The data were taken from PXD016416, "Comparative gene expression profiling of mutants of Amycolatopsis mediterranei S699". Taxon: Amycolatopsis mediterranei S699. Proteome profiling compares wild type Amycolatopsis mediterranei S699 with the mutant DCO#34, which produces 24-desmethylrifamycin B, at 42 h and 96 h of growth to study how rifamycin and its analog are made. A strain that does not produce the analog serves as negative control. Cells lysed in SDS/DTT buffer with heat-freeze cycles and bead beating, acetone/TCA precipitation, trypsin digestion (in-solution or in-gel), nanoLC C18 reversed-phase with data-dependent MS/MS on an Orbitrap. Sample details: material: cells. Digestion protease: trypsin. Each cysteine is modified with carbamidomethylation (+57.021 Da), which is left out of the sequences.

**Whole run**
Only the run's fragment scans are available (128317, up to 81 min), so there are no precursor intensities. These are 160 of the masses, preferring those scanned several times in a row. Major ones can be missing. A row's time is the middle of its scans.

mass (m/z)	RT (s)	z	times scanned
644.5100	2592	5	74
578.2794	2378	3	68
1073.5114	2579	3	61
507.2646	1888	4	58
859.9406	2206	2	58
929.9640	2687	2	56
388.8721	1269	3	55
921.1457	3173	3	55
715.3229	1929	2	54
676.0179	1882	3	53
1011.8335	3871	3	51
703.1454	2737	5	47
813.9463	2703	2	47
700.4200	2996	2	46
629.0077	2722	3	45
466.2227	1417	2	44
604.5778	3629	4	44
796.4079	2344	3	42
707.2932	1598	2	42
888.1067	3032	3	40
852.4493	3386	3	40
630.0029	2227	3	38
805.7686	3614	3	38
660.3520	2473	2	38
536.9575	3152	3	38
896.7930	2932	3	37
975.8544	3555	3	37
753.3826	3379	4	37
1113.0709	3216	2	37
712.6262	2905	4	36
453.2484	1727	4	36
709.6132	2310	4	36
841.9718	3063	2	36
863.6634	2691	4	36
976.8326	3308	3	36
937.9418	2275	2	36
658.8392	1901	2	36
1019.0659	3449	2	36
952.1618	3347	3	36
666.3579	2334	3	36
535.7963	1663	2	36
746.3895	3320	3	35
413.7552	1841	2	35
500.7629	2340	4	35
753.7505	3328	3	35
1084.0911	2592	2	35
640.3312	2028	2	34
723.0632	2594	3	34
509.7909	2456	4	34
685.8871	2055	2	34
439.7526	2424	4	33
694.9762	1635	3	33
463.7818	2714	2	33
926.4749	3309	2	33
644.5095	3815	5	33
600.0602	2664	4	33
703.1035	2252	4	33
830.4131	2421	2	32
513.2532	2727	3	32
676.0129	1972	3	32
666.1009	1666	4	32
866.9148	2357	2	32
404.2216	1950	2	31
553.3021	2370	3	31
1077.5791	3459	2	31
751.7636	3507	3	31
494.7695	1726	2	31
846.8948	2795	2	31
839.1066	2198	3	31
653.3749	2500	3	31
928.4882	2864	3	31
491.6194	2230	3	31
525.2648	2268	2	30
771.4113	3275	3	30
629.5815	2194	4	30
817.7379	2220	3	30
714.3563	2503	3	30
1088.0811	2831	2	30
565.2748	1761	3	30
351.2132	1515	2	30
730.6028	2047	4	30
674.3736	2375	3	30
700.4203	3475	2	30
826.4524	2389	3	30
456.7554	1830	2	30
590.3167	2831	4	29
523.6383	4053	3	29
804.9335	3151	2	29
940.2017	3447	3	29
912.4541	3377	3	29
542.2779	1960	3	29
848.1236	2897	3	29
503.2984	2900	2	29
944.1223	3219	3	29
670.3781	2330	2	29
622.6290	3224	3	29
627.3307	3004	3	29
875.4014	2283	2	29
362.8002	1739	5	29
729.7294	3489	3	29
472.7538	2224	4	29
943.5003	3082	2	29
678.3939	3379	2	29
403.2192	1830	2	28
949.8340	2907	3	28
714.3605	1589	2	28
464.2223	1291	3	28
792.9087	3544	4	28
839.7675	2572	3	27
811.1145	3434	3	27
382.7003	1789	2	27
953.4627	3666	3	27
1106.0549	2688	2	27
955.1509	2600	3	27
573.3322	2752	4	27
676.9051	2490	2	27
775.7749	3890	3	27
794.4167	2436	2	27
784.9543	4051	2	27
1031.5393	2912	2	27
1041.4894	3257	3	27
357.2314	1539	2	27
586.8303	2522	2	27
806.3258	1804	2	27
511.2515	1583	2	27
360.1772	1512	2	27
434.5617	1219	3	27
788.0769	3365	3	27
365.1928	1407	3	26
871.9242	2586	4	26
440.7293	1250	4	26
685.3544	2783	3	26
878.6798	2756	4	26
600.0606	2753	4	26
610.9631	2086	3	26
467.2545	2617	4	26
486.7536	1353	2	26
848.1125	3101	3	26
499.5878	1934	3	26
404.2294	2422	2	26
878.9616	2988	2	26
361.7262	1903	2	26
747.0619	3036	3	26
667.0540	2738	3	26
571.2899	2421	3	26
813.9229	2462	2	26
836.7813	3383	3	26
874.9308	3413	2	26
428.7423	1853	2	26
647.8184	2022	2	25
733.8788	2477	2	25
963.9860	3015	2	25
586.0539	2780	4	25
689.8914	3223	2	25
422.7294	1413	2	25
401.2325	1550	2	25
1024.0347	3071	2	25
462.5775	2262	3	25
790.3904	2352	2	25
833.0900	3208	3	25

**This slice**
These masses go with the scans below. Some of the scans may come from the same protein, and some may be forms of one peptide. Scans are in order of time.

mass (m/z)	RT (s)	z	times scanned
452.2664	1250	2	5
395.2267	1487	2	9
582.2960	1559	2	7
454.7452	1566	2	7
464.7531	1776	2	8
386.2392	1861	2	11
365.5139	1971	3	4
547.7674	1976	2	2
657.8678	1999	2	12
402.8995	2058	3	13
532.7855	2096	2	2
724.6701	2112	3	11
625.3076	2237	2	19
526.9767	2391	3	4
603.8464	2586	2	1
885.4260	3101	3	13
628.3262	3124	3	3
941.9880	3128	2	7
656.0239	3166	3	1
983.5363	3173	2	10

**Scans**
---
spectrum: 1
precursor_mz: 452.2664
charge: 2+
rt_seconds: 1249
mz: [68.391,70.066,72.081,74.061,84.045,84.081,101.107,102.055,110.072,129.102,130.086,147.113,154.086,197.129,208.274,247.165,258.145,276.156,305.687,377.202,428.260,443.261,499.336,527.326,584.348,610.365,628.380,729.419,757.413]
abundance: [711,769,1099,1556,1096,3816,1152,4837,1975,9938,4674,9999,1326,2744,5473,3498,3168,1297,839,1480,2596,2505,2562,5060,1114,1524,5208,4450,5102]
Possible sequences:
1. RTVAVTEK - secure
Protein: Protein translocase subunit SecA (secA, A0A9R0UD92)
Ions assigned: [(147.113, "y1"), (129.102, "y1-H2O"), (628.380, "b6"), (757.413, "b7"), (527.326, "b5"), (102.055, "imm. E"), (130.086, "y1-NH3"), (729.419, "y7-H2O"), (84.081, "imm. K-NH3"), (258.145, "y2-H2O"), (428.260, "b4"), (499.336, "a5"), (443.261, "parent-H2O²⁺"), (74.061, "imm. T"), (610.365, "b6-H2O"), (377.202, "y3"), (276.156, "y2"), (101.107, "imm. K"), (72.081, "imm. V"), (84.045, "imm. E-H2O"), (305.687, "b6-H2O²⁺")]

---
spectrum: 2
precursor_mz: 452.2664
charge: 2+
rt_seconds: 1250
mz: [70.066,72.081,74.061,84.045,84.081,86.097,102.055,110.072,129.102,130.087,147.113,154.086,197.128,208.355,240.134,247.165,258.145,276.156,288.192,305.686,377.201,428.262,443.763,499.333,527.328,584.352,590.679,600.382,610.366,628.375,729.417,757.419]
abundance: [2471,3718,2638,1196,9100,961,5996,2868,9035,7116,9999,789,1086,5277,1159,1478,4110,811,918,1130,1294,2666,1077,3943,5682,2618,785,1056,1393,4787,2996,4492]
The same precursor as scan 1 and at about the same time. Shared peaks include that scan's b4, b5, b6, b7, y1, y2 and y3.
Possible sequences:
1. RTVAVTEK - secure
Protein: Protein translocase subunit SecA (secA, A0A9R0UD92)
Ions assigned: [(147.113, "y1"), (84.081, "imm. K-NH3"), (129.102, "y1-H2O"), (130.087, "y1-NH3"), (102.055, "imm. E"), (527.328, "b5"), (628.375, "b6"), (757.419, "b7"), (258.145, "y2-H2O"), (499.333, "a5"), (72.081, "imm. V"), (729.417, "y7-H2O"), (428.262, "b4"), (74.061, "imm. T"), (610.366, "b6-H2O"), (377.201, "y3"), (84.045, "imm. E-H2O"), (305.686, "b6-H2O²⁺"), (600.382, "a6"), (276.156, "y2")]

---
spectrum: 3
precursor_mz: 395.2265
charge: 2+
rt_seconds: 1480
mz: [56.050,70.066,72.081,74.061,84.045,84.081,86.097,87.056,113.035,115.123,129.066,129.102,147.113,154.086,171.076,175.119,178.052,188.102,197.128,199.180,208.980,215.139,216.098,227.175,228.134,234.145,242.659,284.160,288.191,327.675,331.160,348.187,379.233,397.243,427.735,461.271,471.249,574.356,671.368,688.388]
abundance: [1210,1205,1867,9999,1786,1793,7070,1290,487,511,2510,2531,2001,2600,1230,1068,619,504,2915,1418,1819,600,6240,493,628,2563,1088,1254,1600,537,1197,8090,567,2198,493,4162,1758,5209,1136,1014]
Possible sequences:
1. TNLINSK - secure
Protein: Protein translocase subunit SecA (secA, A0A9R0UD92)
Ions assigned: [(74.061, "a1"), (348.187, "y3"), (86.097, "imm. L/I"), (216.098, "b2"), (574.356, "y5"), (461.271, "y4"), (234.145, "y2"), (129.102, "y1-H2O"), (147.113, "y1"), (84.081, "imm. K-NH3"), (199.180, "int. LI-CO"), (87.056, "imm. N"), (331.160, "y3-NH3"), (671.368, "y6-NH3"), (228.134, "int. NL"), (188.102, "a2"), (227.175, "int. LI")]

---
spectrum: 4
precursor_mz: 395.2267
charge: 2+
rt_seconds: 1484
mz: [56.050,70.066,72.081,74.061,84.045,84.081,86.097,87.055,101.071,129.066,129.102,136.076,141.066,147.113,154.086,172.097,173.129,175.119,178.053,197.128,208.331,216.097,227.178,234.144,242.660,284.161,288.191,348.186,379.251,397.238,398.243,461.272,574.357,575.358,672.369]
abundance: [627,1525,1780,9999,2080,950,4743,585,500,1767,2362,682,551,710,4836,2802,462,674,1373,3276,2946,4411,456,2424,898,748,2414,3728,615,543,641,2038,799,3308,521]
The same precursor as scan 3 and at about the same time. Recurring here: that scan's b2, y1, y2, y3, y4 and y5.
Possible sequences:
1. TNLINSK - secure
Protein: Protein translocase subunit SecA (secA, A0A9R0UD92)
Ions assigned: [(74.061, "a1"), (86.097, "imm. L/I"), (216.097, "b2"), (348.186, "y3"), (234.144, "y2"), (129.102, "y1-H2O"), (461.272, "y4"), (84.081, "imm. K-NH3"), (574.357, "y5"), (147.113, "y1"), (87.055, "imm. N")]

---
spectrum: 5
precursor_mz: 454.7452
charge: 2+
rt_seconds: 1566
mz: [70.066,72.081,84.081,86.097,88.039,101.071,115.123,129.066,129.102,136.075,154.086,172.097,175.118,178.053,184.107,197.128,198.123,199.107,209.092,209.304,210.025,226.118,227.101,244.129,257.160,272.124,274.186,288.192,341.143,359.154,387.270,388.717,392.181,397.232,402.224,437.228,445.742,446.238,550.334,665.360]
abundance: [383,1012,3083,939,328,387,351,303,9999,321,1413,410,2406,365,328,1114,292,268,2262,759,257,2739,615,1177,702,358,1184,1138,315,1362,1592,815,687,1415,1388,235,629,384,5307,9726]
Possible sequences:
1. DKDYIVR - secure
Protein: Protein translocase subunit SecA (secA, A0A9R0UD92)
Ions assigned: [(665.360, "y5"), (550.334, "y4"), (84.081, "imm. K-NH3"), (226.118, "b2-H2O"), (175.118, "y1"), (387.270, "y3"), (397.232, "y6²⁺"), (359.154, "b3"), (274.186, "y2"), (244.129, "b2"), (72.081, "imm. V"), (86.097, "imm. L/I"), (388.717, "y6-NH3²⁺"), (257.160, "y2-NH3"), (392.181, "int. DYI"), (445.742, "parent-H2O²⁺"), (227.101, "b2-NH3"), (88.039, "a1"), (136.075, "imm. Y"), (341.143, "b3-H2O")]

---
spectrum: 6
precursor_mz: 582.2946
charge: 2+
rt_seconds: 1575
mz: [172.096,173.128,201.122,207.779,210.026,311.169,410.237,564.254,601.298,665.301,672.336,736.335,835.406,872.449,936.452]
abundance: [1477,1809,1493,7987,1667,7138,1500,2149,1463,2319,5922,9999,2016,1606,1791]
Possible sequences:
1. GAVTVATNM(ox)AGR - probable
Protein: Protein translocase subunit SecA (secA, A0A9R0UD92)
Ions assigned: [(736.335, "y7"), (311.169, "b4-H2O"), (672.336, "y7-CH4SO"), (665.301, "y6"), (564.254, "y5"), (835.406, "y8"), (173.128, "int. VT-CO"), (936.452, "y9"), (872.449, "y9-CH4SO"), (410.237, "b5-H2O"), (201.122, "int. VT")]

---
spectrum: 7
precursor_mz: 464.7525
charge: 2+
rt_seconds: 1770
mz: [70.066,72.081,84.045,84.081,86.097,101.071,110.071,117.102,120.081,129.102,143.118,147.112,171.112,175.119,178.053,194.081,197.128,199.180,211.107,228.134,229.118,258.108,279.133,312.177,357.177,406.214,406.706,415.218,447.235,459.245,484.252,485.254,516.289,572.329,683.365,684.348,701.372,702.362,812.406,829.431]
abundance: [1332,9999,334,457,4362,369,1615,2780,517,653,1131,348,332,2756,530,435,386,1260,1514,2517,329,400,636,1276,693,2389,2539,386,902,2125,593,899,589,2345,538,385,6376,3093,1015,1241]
Possible sequences:
1. VQELFHR - secure
Protein: Protein translocase subunit SecA (secA, A0A9R0UD92)
Ions assigned: [(72.081, "imm. V"), (701.372, "y5"), (86.097, "imm. L/I"), (175.119, "y1"), (406.706, "y6-NH3²⁺"), (228.134, "b2"), (406.214, "y6-H2O²⁺"), (572.329, "y4"), (459.245, "y3"), (110.071, "imm. H"), (211.107, "b2-NH3"), (312.177, "y2"), (829.431, "y6"), (812.406, "y6-NH3"), (357.177, "b3"), (683.365, "y5-H2O"), (120.081, "imm. F"), (258.108, "int. QE"), (415.218, "y6²⁺"), (684.348, "y5-NH3"), (101.071, "imm. Q"), (84.045, "imm. E-H2O")]

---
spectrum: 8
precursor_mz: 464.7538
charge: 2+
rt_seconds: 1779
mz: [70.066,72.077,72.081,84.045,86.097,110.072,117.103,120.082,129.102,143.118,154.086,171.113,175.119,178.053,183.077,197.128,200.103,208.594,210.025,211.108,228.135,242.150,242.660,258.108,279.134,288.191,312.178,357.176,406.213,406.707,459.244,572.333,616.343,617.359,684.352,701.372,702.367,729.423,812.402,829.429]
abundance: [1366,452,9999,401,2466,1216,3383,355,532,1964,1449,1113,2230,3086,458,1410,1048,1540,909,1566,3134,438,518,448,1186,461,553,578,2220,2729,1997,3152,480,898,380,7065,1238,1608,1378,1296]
Same precursor as scan 7 and at about the same time. The peaks in common include scan 7's b2, b3, y1, y2, y3, y4, y5 and y6.
Possible sequences:
1. VQELFHR - secure
Protein: Protein translocase subunit SecA (secA, A0A9R0UD92)
Ions assigned: [(72.081, "imm. V"), (701.372, "y5"), (572.333, "y4"), (228.135, "b2"), (406.707, "y6-NH3²⁺"), (86.097, "imm. L/I"), (175.119, "y1"), (406.213, "y6-H2O²⁺"), (459.244, "y3"), (211.108, "b2-NH3"), (812.402, "y6-NH3"), (829.429, "y6"), (110.072, "imm. H"), (357.176, "b3"), (312.178, "y2"), (258.108, "int. QE"), (84.045, "imm. E-H2O"), (684.352, "y5-NH3"), (120.082, "imm. F")]

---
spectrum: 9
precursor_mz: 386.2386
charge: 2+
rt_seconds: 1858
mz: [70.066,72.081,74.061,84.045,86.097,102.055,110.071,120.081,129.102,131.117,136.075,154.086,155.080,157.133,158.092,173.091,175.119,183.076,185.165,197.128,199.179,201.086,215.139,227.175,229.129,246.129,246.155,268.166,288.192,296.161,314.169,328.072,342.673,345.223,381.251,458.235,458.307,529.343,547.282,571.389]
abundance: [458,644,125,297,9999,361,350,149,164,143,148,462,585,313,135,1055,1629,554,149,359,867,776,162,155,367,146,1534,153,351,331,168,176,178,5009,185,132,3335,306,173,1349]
Possible sequences:
1. EALIVAR - secure
Protein: Protein translocase subunit SecA (secA, A0A9R0UD92)
Ions assigned: [(86.097, "imm. L/I"), (345.223, "y3"), (458.307, "y4"), (175.119, "y1"), (246.155, "y2"), (571.389, "y5"), (173.091, "a2"), (199.179, "int. LI-CO"), (201.086, "b2"), (72.081, "imm. V"), (183.076, "b2-H2O"), (229.129, "y2-NH3"), (102.055, "a1"), (296.161, "b3-H2O"), (84.045, "imm. E-H2O"), (314.169, "b3"), (227.175, "int. LI"), (158.092, "y1-NH3")]

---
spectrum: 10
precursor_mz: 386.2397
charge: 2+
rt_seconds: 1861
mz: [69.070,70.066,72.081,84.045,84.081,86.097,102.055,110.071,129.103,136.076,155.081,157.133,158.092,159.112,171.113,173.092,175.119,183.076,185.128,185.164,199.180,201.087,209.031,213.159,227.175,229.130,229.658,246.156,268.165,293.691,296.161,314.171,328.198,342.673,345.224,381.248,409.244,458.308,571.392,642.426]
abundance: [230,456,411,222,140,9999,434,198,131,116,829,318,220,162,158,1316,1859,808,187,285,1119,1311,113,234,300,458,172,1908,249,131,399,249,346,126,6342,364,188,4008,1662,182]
The same precursor as scan 9 and at about the same time. Recurring here: that scan's b2, b3, y1, y2, y3, y4 and y5.
Possible sequences:
1. EALIVAR - secure
Protein: Protein translocase subunit SecA (secA, A0A9R0UD92)
Ions assigned: [(86.097, "imm. L/I"), (345.224, "y3"), (458.308, "y4"), (246.156, "y2"), (175.119, "y1"), (571.392, "y5"), (173.092, "a2"), (201.087, "b2"), (199.180, "int. LI-CO"), (183.076, "b2-H2O"), (229.130, "y2-NH3"), (102.055, "a1"), (72.081, "imm. V"), (296.161, "b3-H2O"), (328.198, "y3-NH3"), (157.133, "int. AL-CO"), (227.175, "int. LI"), (185.164, "int. IV-CO"), (314.171, "b3"), (213.159, "int. IV"), (84.045, "imm. E-H2O"), (158.092, "y1-NH3"), (409.244, "b4-H2O"), (185.128, "int. AL"), (642.426, "y6"), (229.658, "y4²⁺"), (171.113, "int. VA")]

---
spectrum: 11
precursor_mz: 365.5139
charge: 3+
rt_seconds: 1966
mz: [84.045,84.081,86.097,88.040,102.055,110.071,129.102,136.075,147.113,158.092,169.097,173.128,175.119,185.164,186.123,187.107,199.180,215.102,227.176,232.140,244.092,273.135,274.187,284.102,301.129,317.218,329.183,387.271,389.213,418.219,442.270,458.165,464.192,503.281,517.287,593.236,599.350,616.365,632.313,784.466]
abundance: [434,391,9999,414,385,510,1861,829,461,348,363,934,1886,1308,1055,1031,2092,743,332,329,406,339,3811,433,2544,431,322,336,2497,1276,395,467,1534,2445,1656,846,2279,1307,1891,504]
Possible sequences:
1. YHYEIDVR - secure
Protein: Protein translocase subunit SecA (secA, A0A9R0UD92)
Ions assigned: [(86.097, "imm. L/I"), (274.187, "y2"), (301.129, "b2"), (389.213, "y3"), (175.119, "y1"), (464.192, "b3"), (187.107, "int. DV-CO"), (593.236, "b4"), (136.075, "imm. Y"), (215.102, "int. DV"), (110.071, "imm. H"), (84.045, "imm. E-H2O"), (88.040, "imm. D"), (102.055, "imm. E"), (158.092, "y1-NH3"), (273.135, "a2")]

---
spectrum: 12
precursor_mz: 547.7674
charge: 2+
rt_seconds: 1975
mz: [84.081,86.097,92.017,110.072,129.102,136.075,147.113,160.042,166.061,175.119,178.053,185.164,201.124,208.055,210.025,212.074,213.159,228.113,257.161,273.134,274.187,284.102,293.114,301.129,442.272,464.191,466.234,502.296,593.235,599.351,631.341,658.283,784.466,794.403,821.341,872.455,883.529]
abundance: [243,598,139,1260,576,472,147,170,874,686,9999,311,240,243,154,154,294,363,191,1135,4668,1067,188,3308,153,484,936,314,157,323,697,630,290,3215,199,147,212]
Same neutral mass as scan 11, at another charge and at about the same time. The peaks in common include that scan's b2, b3, b4, y1 and y2.
Possible sequences:
1. YHYEIDVR - secure
Protein: Protein translocase subunit SecA (secA, A0A9R0UD92)
Ions assigned: [(274.187, "y2"), (301.129, "b2"), (794.403, "y6"), (110.072, "imm. H"), (273.134, "a2"), (466.234, "y7²⁺"), (631.341, "y5"), (175.119, "y1"), (86.097, "imm. L/I"), (464.191, "b3"), (136.075, "imm. Y"), (502.296, "y4"), (821.341, "b6"), (257.161, "y2-NH3"), (293.114, "int. YE"), (593.235, "b4")]

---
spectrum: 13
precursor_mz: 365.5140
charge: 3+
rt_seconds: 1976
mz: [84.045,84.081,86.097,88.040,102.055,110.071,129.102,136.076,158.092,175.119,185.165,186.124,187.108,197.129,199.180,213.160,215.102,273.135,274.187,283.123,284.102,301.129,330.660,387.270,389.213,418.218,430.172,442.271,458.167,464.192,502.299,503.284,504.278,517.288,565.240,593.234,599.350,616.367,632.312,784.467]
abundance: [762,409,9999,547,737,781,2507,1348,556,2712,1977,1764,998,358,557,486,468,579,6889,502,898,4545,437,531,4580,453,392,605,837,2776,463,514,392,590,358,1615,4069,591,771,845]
The same neutral mass as scan 12, in a different charge state and at about the same time. Shared peaks include that scan's b2, b3, b4, y1, y2 and y4.
Possible sequences:
1. YHYEIDVR - secure
Protein: Protein translocase subunit SecA (secA, A0A9R0UD92)
Ions assigned: [(86.097, "imm. L/I"), (274.187, "y2"), (389.213, "y3"), (301.129, "b2"), (464.192, "b3"), (175.119, "y1"), (593.234, "b4"), (136.076, "imm. Y"), (187.108, "int. DV-CO"), (110.071, "imm. H"), (84.045, "imm. E-H2O"), (102.055, "imm. E"), (273.135, "a2"), (158.092, "y1-NH3"), (88.040, "imm. D"), (215.102, "int. DV"), (502.299, "y4"), (430.172, "int. HYE"), (565.240, "a4")]

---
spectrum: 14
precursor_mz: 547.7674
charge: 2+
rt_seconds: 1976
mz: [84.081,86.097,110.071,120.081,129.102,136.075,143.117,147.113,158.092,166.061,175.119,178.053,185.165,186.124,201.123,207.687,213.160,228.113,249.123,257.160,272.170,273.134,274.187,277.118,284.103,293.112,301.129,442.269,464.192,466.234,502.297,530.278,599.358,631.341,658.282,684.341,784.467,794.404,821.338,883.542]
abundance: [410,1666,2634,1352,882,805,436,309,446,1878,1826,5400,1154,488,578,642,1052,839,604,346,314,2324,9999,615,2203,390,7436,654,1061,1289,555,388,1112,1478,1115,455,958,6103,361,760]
Same precursor as scan 12 and at about the same time. The peaks in common include that scan's b3, b6, y1, y2, y4, y5, y6 and y7²⁺.
Possible sequences:
1. YHYEIDVR - secure
Protein: Protein translocase subunit SecA (secA, A0A9R0UD92)
Ions assigned: [(274.187, "y2"), (301.129, "b2"), (794.404, "y6"), (110.071, "imm. H"), (273.134, "a2"), (175.119, "y1"), (86.097, "imm. L/I"), (631.341, "y5"), (466.234, "y7²⁺"), (464.192, "b3"), (136.075, "imm. Y"), (502.297, "y4"), (158.092, "y1-NH3"), (293.112, "int. YE"), (821.338, "b6"), (257.160, "y2-NH3")]

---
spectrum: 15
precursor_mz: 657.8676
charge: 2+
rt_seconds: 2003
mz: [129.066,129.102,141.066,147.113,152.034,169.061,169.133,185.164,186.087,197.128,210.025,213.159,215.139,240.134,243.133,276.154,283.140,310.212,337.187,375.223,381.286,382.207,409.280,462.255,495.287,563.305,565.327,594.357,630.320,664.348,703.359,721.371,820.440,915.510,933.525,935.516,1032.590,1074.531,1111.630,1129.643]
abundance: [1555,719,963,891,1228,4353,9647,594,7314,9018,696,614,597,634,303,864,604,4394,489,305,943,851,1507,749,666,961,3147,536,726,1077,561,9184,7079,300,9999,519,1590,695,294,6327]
Possible sequences:
1. GQPVLVGTTSVEK - secure
Protein: Protein translocase subunit SecA (secA, A0A9R0UD92)
Ions assigned: [(933.525, "y9"), (169.133, "int. PV-CO"), (721.371, "y7"), (197.128, "int. PV"), (186.087, "b2"), (820.440, "y8"), (1129.643, "y11"), (310.212, "int. PVL"), (169.061, "b2-NH3"), (565.327, "y11²⁺"), (1032.590, "y10"), (409.280, "int. PVLV"), (664.348, "y6"), (563.305, "y5"), (147.113, "y1"), (276.154, "y2"), (382.207, "b4"), (462.255, "y4"), (129.102, "y1-H2O"), (495.287, "b5"), (213.159, "int. VL"), (283.140, "b3"), (185.164, "int. VL-CO"), (703.359, "y7-H2O"), (594.357, "b6"), (375.223, "y3"), (915.510, "y9-H2O"), (1111.630, "y11-H2O")]

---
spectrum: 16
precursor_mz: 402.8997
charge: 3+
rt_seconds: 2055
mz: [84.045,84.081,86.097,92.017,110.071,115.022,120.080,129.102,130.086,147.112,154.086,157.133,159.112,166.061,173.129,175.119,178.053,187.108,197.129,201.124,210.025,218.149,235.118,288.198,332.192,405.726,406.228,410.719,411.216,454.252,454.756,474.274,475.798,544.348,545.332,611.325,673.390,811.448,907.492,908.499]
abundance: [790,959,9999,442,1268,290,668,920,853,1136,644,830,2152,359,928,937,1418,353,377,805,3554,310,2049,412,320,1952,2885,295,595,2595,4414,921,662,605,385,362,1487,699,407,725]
Possible sequences:
1. LSVPHEVLNAK - secure
Protein: Protein translocase subunit SecA (secA, A0A9R0UD92)
Ions assigned: [(86.097, "imm. L/I"), (454.252, "y8²⁺"), (159.112, "int. SV-CO"), (235.118, "int. PH"), (405.726, "y7²⁺"), (673.390, "y6"), (110.071, "imm. H"), (147.112, "y1"), (84.081, "imm. K-NH3"), (173.129, "a2"), (129.102, "y1-H2O"), (130.086, "y1-NH3"), (201.124, "b2"), (84.045, "imm. E-H2O"), (544.348, "y5"), (907.492, "y8"), (197.129, "int. VP"), (187.108, "int. SV"), (332.192, "y3"), (218.149, "y2")]

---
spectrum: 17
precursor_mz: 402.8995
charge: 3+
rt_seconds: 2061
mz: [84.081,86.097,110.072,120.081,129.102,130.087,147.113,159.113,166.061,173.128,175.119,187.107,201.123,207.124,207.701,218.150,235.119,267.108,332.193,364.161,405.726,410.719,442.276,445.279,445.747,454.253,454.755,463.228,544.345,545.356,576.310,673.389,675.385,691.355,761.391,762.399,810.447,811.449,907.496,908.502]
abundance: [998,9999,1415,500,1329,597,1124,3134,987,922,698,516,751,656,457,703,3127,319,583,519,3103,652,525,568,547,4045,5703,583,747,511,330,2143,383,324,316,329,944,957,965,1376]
The same precursor as scan 16 and at about the same time. Shared peaks include that scan's y1, y2, y3, y5, y6, y7²⁺, y8 and y8²⁺.
Possible sequences:
1. LSVPHEVLNAK - secure
Protein: Protein translocase subunit SecA (secA, A0A9R0UD92)
Ions assigned: [(86.097, "imm. L/I"), (454.253, "y8²⁺"), (159.113, "int. SV-CO"), (235.119, "int. PH"), (405.726, "y7²⁺"), (673.389, "y6"), (110.072, "imm. H"), (129.102, "y1-H2O"), (147.113, "y1"), (84.081, "imm. K-NH3"), (907.496, "y8"), (811.449, "y7 13C"), (810.447, "y7"), (173.128, "a2"), (201.123, "b2"), (544.345, "y5"), (218.150, "y2"), (207.124, "int. PH-CO"), (130.087, "y1-NH3"), (463.228, "int. VPHE"), (332.193, "y3"), (445.279, "y4"), (364.161, "int. PHE"), (187.107, "int. SV"), (576.310, "int. PHEVL"), (267.108, "int. HE")]

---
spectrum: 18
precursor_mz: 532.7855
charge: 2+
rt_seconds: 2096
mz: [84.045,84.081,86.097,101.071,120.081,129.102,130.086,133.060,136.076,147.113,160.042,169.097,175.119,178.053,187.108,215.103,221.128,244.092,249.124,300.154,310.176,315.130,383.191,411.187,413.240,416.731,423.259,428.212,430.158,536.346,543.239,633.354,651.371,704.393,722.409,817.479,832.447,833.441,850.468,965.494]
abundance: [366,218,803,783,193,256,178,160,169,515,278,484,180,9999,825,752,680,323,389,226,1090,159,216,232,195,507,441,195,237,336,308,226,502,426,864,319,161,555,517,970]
Possible sequences:
1. VDQADLIYK - secure
Protein: Protein translocase subunit SecA (secA, A0A9R0UD92)
Ions assigned: [(310.176, "y2"), (965.494, "y8"), (722.409, "y6"), (187.108, "a2"), (86.097, "imm. L/I"), (101.071, "imm. Q"), (215.103, "b2"), (833.441, "y7-NH3"), (850.468, "y7"), (147.113, "y1"), (416.731, "y7-H2O²⁺"), (651.371, "y5"), (423.259, "y3"), (704.393, "y6-H2O"), (84.045, "imm. Q-NH3"), (536.346, "y4"), (129.102, "y1-H2O"), (430.158, "int. DQAD"), (300.154, "int. ADL"), (84.081, "imm. K-NH3"), (428.212, "int. QADL"), (413.240, "int. ADLI"), (130.086, "y1-NH3"), (136.076, "imm. Y"), (315.130, "int. DQA")]

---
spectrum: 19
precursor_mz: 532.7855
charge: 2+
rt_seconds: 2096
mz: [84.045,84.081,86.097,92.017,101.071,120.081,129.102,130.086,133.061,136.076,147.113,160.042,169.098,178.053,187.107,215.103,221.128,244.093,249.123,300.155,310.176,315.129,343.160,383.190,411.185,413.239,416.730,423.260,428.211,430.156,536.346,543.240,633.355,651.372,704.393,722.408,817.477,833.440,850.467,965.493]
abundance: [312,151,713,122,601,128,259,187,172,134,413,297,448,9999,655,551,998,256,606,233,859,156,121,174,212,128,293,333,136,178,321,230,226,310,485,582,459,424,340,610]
Same precursor as scan 18 and at about the same time. Recurring here: scan 18's y1, y2, y3, y4, y5, y6, y7 and y8.
Possible sequences:
1. VDQADLIYK - secure
Protein: Protein translocase subunit SecA (secA, A0A9R0UD92)
Ions assigned: [(310.176, "y2"), (86.097, "imm. L/I"), (187.107, "a2"), (965.493, "y8"), (101.071, "imm. Q"), (722.408, "y6"), (215.103, "b2"), (704.393, "y6-H2O"), (833.440, "y7-NH3"), (147.113, "y1"), (850.467, "y7"), (423.260, "y3"), (536.346, "y4"), (84.045, "imm. Q-NH3"), (651.372, "y5"), (416.730, "y7-H2O²⁺"), (129.102, "y1-H2O"), (300.155, "int. ADL"), (633.355, "y5-H2O"), (130.086, "y1-NH3"), (430.156, "int. DQAD"), (315.129, "int. DQA"), (84.081, "imm. K-NH3"), (428.211, "int. QADL"), (136.076, "imm. Y"), (413.239, "int. ADLI"), (343.160, "b3")]

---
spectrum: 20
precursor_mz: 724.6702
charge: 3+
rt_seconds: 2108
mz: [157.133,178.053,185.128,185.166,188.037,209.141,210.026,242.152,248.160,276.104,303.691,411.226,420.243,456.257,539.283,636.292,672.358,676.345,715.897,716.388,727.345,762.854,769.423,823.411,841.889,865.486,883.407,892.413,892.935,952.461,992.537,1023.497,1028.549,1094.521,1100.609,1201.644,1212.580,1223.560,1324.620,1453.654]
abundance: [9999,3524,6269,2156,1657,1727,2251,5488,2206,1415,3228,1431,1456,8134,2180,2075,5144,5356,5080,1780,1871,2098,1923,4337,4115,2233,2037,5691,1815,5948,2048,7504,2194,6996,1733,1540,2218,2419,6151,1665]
Possible sequences:
1. LAGM(ox)TGTAETEAAEFHQTYK - secure
Protein: Protein translocase subunit SecA (secA, A0A9R0UD92)
Ions assigned: [(157.133, "a2"), (1023.497, "y8"), (1094.521, "y9"), (185.128, "b2"), (1324.620, "y11"), (952.461, "y7"), (892.413, "y16²⁺"), (242.152, "b3"), (676.345, "y5"), (823.411, "y6"), (841.889, "y15²⁺"), (1223.560, "y10"), (539.283, "y4"), (762.854, "y13²⁺"), (883.407, "y16-H2O²⁺"), (727.345, "y12²⁺"), (1453.654, "y12"), (411.226, "y3"), (276.104, "int. AGM(ox)")]

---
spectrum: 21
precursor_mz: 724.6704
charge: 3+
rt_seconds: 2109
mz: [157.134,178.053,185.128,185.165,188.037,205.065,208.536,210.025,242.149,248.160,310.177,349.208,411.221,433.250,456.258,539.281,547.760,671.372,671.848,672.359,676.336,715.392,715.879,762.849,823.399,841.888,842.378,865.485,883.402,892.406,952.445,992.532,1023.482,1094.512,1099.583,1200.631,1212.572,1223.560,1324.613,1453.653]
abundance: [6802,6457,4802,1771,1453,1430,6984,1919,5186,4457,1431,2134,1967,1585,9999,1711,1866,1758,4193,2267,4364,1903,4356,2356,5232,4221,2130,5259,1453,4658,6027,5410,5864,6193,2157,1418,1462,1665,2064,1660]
The same precursor as scan 20 and at about the same time. Recurring here: scan 20's y8, y9, y10, y11, y12, y13²⁺, y15²⁺ and y16²⁺.
Possible sequences:
1. LAGM(ox)TGTAETEAAEFHQTYK - secure
Protein: Protein translocase subunit SecA (secA, A0A9R0UD92)
Ions assigned: [(157.134, "a2"), (1094.512, "y9"), (952.445, "y7"), (1023.482, "y8"), (823.399, "y6"), (242.149, "b3"), (185.128, "b2"), (892.406, "y16²⁺"), (676.336, "y5"), (841.888, "y15²⁺"), (762.849, "y13²⁺"), (1324.613, "y11"), (411.221, "y3"), (547.760, "y9²⁺"), (539.281, "y4"), (1223.560, "y10"), (1453.653, "y12"), (883.402, "y16-H2O²⁺"), (310.177, "y2"), (205.065, "int. GM(ox)")]

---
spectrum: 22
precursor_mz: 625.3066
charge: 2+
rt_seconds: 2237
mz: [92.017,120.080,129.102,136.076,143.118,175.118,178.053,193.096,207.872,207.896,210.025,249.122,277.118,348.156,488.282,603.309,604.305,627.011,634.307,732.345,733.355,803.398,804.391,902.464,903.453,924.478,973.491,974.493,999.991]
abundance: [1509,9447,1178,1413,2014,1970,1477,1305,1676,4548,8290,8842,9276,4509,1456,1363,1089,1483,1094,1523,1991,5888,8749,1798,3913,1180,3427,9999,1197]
Possible sequences:
1. FEAVAEDIAER - secure
Protein: Protein translocase subunit SecA (secA, A0A9R0UD92)
Ions assigned: [(120.080, "imm. F"), (277.118, "b2"), (249.122, "a2"), (803.398, "y7"), (348.156, "b3"), (973.491, "y9"), (175.118, "y1"), (902.464, "y8"), (732.345, "y6"), (488.282, "y4"), (603.309, "y5")]

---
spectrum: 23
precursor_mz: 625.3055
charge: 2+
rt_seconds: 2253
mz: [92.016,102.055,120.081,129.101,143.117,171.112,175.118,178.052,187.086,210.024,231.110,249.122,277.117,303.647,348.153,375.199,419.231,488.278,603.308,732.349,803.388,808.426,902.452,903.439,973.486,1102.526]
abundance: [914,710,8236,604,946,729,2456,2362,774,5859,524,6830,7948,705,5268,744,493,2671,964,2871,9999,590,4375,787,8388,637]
The same precursor as scan 22 and at about the same time. The peaks in common include that scan's b3, y1, y4, y5, y6, y7, y8 and y9.
Possible sequences:
1. FEAVAEDIAER - secure
Protein: Protein translocase subunit SecA (secA, A0A9R0UD92)
Ions assigned: [(803.388, "y7"), (973.486, "y9"), (120.081, "imm. F"), (277.117, "b2"), (249.122, "a2"), (348.153, "b3"), (902.452, "y8"), (732.349, "y6"), (488.278, "y4"), (175.118, "y1"), (603.308, "y5"), (143.117, "int. AV-CO"), (375.199, "y3"), (171.112, "int. AV"), (102.055, "imm. E"), (1102.526, "y10")]

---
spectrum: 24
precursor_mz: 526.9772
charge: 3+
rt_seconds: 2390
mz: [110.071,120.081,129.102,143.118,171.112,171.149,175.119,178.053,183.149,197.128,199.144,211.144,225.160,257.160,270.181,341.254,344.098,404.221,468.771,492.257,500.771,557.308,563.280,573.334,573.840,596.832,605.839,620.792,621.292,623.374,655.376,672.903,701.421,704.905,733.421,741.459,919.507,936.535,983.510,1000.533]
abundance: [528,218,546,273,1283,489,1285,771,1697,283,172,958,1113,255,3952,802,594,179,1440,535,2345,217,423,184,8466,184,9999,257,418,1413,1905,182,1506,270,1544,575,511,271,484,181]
Possible sequences:
1. LGVVPIPTNRPM(ox)IR - secure
Protein: Protein translocase subunit SecA (secA, A0A9R0UD92)
Ions assigned: [(605.839, "y10²⁺"), (573.840, "y10-CH4SO²⁺"), (270.181, "b3"), (500.771, "y8²⁺"), (655.376, "y11²⁺"), (183.149, "int. PI-CO"), (733.421, "y13²⁺"), (701.421, "y13-CH4SO²⁺"), (468.771, "y8-CH4SO²⁺"), (623.374, "y11-CH4SO²⁺"), (175.119, "y1"), (171.112, "b2"), (211.144, "int. PI"), (492.257, "y8-NH3²⁺"), (171.149, "int. VV-CO"), (983.510, "y8-NH3"), (197.128, "int. VP"), (143.118, "a2"), (936.535, "y8-CH4SO"), (704.905, "y12²⁺"), (557.308, "y9²⁺"), (596.832, "y10-H2O²⁺"), (672.903, "y12-CH4SO²⁺"), (1000.533, "y8"), (199.144, "int. VV")]

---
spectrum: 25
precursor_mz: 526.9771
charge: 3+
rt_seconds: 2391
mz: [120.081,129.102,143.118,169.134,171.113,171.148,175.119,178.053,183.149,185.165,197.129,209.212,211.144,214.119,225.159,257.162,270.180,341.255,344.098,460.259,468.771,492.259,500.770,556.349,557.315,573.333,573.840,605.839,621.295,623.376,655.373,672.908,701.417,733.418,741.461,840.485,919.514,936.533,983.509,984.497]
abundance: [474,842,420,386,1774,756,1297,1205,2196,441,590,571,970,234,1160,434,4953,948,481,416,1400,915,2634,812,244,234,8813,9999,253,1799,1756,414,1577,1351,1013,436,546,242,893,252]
Same precursor as scan 24 and at about the same time. Recurring here: that scan's b2, b3, y1, y8²⁺, y9²⁺, y10²⁺, y11²⁺ and y13²⁺.
Possible sequences:
1. LGVVPIPTNRPM(ox)IR - secure
Protein: Protein translocase subunit SecA (secA, A0A9R0UD92)
Ions assigned: [(605.839, "y10²⁺"), (573.840, "y10-CH4SO²⁺"), (270.180, "b3"), (500.770, "y8²⁺"), (183.149, "int. PI-CO"), (623.376, "y11-CH4SO²⁺"), (171.113, "b2"), (655.373, "y11²⁺"), (701.417, "y13-CH4SO²⁺"), (468.771, "y8-CH4SO²⁺"), (733.418, "y13²⁺"), (175.119, "y1"), (211.144, "int. PI"), (492.259, "y8-NH3²⁺"), (983.509, "y8-NH3"), (197.129, "int. VP"), (143.118, "a2"), (169.134, "int. VP-CO"), (557.315, "y9²⁺"), (936.533, "y8-CH4SO")]

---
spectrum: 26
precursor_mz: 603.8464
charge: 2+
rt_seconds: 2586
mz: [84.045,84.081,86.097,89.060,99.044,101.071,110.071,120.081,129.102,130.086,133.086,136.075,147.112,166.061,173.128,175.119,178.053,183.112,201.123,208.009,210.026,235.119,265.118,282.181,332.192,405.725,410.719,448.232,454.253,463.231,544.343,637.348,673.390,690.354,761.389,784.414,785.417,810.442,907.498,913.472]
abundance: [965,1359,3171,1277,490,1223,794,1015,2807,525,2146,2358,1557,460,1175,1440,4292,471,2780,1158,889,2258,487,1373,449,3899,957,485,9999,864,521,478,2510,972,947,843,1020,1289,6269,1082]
The same neutral mass as scan 16, in a different charge state, but 9 min later. The peaks in common include scan 16's b2, y1, y3, y5, y6, y7²⁺, y8 and y8²⁺.
Possible sequences:
1. LSVPHEVLNAK - secure
Protein: Protein translocase subunit SecA (secA, A0A9R0UD92)
Ions assigned: [(454.253, "y8²⁺"), (907.498, "y8"), (405.725, "y7²⁺"), (86.097, "imm. L/I"), (129.102, "y1-H2O"), (201.123, "b2"), (673.390, "y6"), (235.119, "int. PH"), (147.112, "y1"), (282.181, "b3-H2O"), (84.081, "imm. K-NH3"), (810.442, "y7"), (173.128, "a2"), (690.354, "int. PHEVLN"), (84.045, "imm. E-H2O"), (463.231, "int. VPHE"), (110.071, "imm. H"), (130.086, "y1-NH3"), (544.343, "y5"), (183.112, "b2-H2O"), (332.192, "y3")]

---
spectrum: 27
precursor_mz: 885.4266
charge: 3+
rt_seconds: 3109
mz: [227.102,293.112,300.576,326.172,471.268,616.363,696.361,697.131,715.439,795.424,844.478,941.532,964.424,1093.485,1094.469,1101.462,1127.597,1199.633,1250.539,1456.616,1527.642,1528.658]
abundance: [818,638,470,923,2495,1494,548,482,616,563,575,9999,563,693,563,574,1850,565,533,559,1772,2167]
Possible sequences:
1. GLDPVEHSEEYEAAWPEVLEQVK - probable
Protein: Protein translocase subunit SecA (secA, A0A9R0UD92)
Ions assigned: [(941.532, "y8"), (471.268, "y8²⁺"), (1528.658, "b14 13C"), (1127.597, "y9"), (1527.642, "b14"), (616.363, "y5"), (326.172, "int. LDP"), (227.102, "int. PE"), (1093.485, "b10"), (293.112, "int. EY"), (715.439, "y6"), (844.478, "y7"), (964.424, "b9"), (1456.616, "b13")]

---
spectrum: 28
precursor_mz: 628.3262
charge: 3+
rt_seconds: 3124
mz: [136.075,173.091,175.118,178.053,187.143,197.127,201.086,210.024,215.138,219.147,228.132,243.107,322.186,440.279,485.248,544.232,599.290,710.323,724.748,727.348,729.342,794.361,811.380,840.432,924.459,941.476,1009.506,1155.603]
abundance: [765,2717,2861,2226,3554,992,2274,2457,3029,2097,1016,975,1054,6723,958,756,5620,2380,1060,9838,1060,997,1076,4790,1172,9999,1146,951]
Possible sequences:
1. AENQTLATITLQNYFR - secure
Protein: Protein translocase subunit SecA (secA, A0A9R0UD92)
Ions assigned: [(941.476, "y7"), (727.348, "y5"), (599.290, "y4"), (840.432, "y6"), (187.143, "int. TL-CO"), (215.138, "int. TL"), (175.118, "y1"), (173.091, "a2"), (710.323, "y5-NH3"), (201.086, "b2"), (924.459, "y7-NH3"), (322.186, "y2"), (197.127, "int. TL-H2O"), (243.107, "int. NQ"), (485.248, "y3"), (1155.603, "y9"), (136.075, "imm. Y"), (544.232, "b5")]

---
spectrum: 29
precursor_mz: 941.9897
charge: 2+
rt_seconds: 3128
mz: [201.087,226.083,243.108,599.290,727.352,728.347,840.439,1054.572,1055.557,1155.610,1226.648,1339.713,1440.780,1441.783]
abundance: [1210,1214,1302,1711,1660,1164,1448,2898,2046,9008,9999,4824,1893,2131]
The same neutral mass as scan 28, in a different charge state and at about the same time. Recurring here: scan 28's b2, y4, y5, y6 and y9.
Possible sequences:
1. AENQTLATITLQNYFR - secure
Protein: Protein translocase subunit SecA (secA, A0A9R0UD92)
Ions assigned: [(1226.648, "y10"), (1155.610, "y9"), (1339.713, "y11"), (1054.572, "y8"), (1441.783, "y12 13C"), (1440.780, "y12"), (599.290, "y4"), (727.352, "y5"), (840.439, "y6"), (243.108, "int. NQ"), (201.087, "b2"), (728.347, "b7")]

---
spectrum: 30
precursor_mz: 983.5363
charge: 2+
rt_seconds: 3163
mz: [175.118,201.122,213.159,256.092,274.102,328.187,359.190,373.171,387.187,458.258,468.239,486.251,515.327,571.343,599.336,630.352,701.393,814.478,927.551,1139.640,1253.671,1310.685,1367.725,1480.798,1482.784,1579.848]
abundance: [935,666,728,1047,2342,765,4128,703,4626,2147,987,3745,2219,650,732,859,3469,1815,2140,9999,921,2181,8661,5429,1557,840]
Possible sequences:
1. GTDIVLGGNPDLIADQVLR - secure
Protein: Protein translocase subunit SecA (secA, A0A9R0UD92)
Ions assigned: [(1139.640, "y10"), (1367.725, "y13"), (1480.798, "y14"), (387.187, "b4"), (359.190, "a4"), (486.251, "b5"), (701.393, "y6"), (274.102, "b3"), (515.327, "y4"), (1310.685, "y12"), (458.258, "a5"), (927.551, "y8"), (814.478, "y7"), (256.092, "b3-H2O"), (468.239, "b5-H2O"), (175.118, "y1"), (1253.671, "y11"), (630.352, "y5"), (1579.848, "y15"), (328.187, "int. DIV"), (599.336, "b6"), (213.159, "int. IV"), (571.343, "a6")]

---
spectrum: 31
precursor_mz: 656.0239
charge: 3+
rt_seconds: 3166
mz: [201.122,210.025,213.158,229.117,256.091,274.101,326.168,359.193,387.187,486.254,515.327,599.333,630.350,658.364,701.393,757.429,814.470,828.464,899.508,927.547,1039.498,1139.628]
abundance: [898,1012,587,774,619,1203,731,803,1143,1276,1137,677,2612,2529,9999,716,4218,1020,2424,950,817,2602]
The same neutral mass as scan 30, in a different charge state and at about the same time. The peaks in common include that scan's b5, b6, y4, y5, y6, y7, y8 and y10.
Possible sequences:
1. GTDIVLGGNPDLIADQVLR - secure
Protein: Protein translocase subunit SecA (secA, A0A9R0UD92)
Ions assigned: [(701.393, "y6"), (814.470, "y7"), (630.350, "y5"), (1139.628, "y10"), (486.254, "b5"), (274.101, "b3"), (387.187, "b4"), (515.327, "y4"), (927.547, "y8"), (201.122, "int. DI-CO"), (1039.498, "b11"), (229.117, "int. DI"), (326.168, "int. PDL"), (599.333, "b6"), (256.091, "b3-H2O"), (213.158, "int. IV")]

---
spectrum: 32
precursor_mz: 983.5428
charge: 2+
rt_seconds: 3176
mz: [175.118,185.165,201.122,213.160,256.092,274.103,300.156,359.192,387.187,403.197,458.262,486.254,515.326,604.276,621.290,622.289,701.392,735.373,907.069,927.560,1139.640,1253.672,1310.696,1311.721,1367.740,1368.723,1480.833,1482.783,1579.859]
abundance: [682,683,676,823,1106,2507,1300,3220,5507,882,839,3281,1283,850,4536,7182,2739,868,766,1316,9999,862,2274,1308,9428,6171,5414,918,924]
The same precursor as scan 30 and at about the same time. Shared peaks include scan 30's y4, y6, y8, y10, y11, y12, y13 and y15.
Possible sequences:
1. GTDIVLGGNPDLIADQVLR - probable
Protein: Protein translocase subunit SecA (secA, A0A9R0UD92)
Ions assigned: [(1139.640, "y10"), (1367.740, "y13"), (387.187, "b4"), (1480.833, "y14"), (486.254, "b5"), (359.192, "a4"), (701.392, "y6"), (274.103, "b3"), (1310.696, "y12"), (927.560, "y8"), (300.156, "int. IAD"), (515.326, "y4"), (256.092, "b3-H2O"), (1579.859, "y15"), (1253.672, "y11"), (458.262, "a5"), (213.160, "int. IV"), (185.165, "int. IV-CO"), (175.118, "y1")]

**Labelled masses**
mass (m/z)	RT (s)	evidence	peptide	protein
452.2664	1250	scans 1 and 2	RTVAVTEK	secA
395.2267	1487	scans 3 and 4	TNLINSK	secA
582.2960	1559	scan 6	GAVTVATNM(ox)AGR	secA
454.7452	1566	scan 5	DKDYIVR	secA
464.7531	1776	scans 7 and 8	VQELFHR	secA
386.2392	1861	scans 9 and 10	EALIVAR	secA
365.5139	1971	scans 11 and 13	YHYEIDVR	secA
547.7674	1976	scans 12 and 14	YHYEIDVR	secA
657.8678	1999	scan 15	GQPVLVGTTSVEK	secA
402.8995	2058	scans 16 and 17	LSVPHEVLNAK	secA
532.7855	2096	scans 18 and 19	VDQADLIYK	secA
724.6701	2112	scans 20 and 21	LAGM(ox)TGTAETEAAEFHQTYK	secA
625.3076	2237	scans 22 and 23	FEAVAEDIAER	secA
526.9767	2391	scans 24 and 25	LGVVPIPTNRPM(ox)IR	secA
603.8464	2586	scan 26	LSVPHEVLNAK	secA
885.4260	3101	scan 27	GLDPVEHSEEYEAAWPEVLEQVK	secA
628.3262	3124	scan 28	AENQTLATITLQNYFR	secA
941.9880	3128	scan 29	AENQTLATITLQNYFR	secA
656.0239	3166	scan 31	GTDIVLGGNPDLIADQVLR	secA
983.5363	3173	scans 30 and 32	GTDIVLGGNPDLIADQVLR	secA

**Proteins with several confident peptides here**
- Scans 1, 2, 3, 4, 5, 6, 7, 8, 9, 10, 11, 12, 13, 14, 15, 16, 17, 18, 19, 20, 21, 22, 23, 24, 25, 26, 27, 28, 29, 30, 31 and 32: 16 peptides of Protein translocase subunit SecA (secA, A0A9R0UD92). These scans cover residues 260-274, 276-283, 315-328, 366-381, 386-428, 434-444, 448-460, 471-481, 486-492, 497-527 and 530-552 of its 964 residues.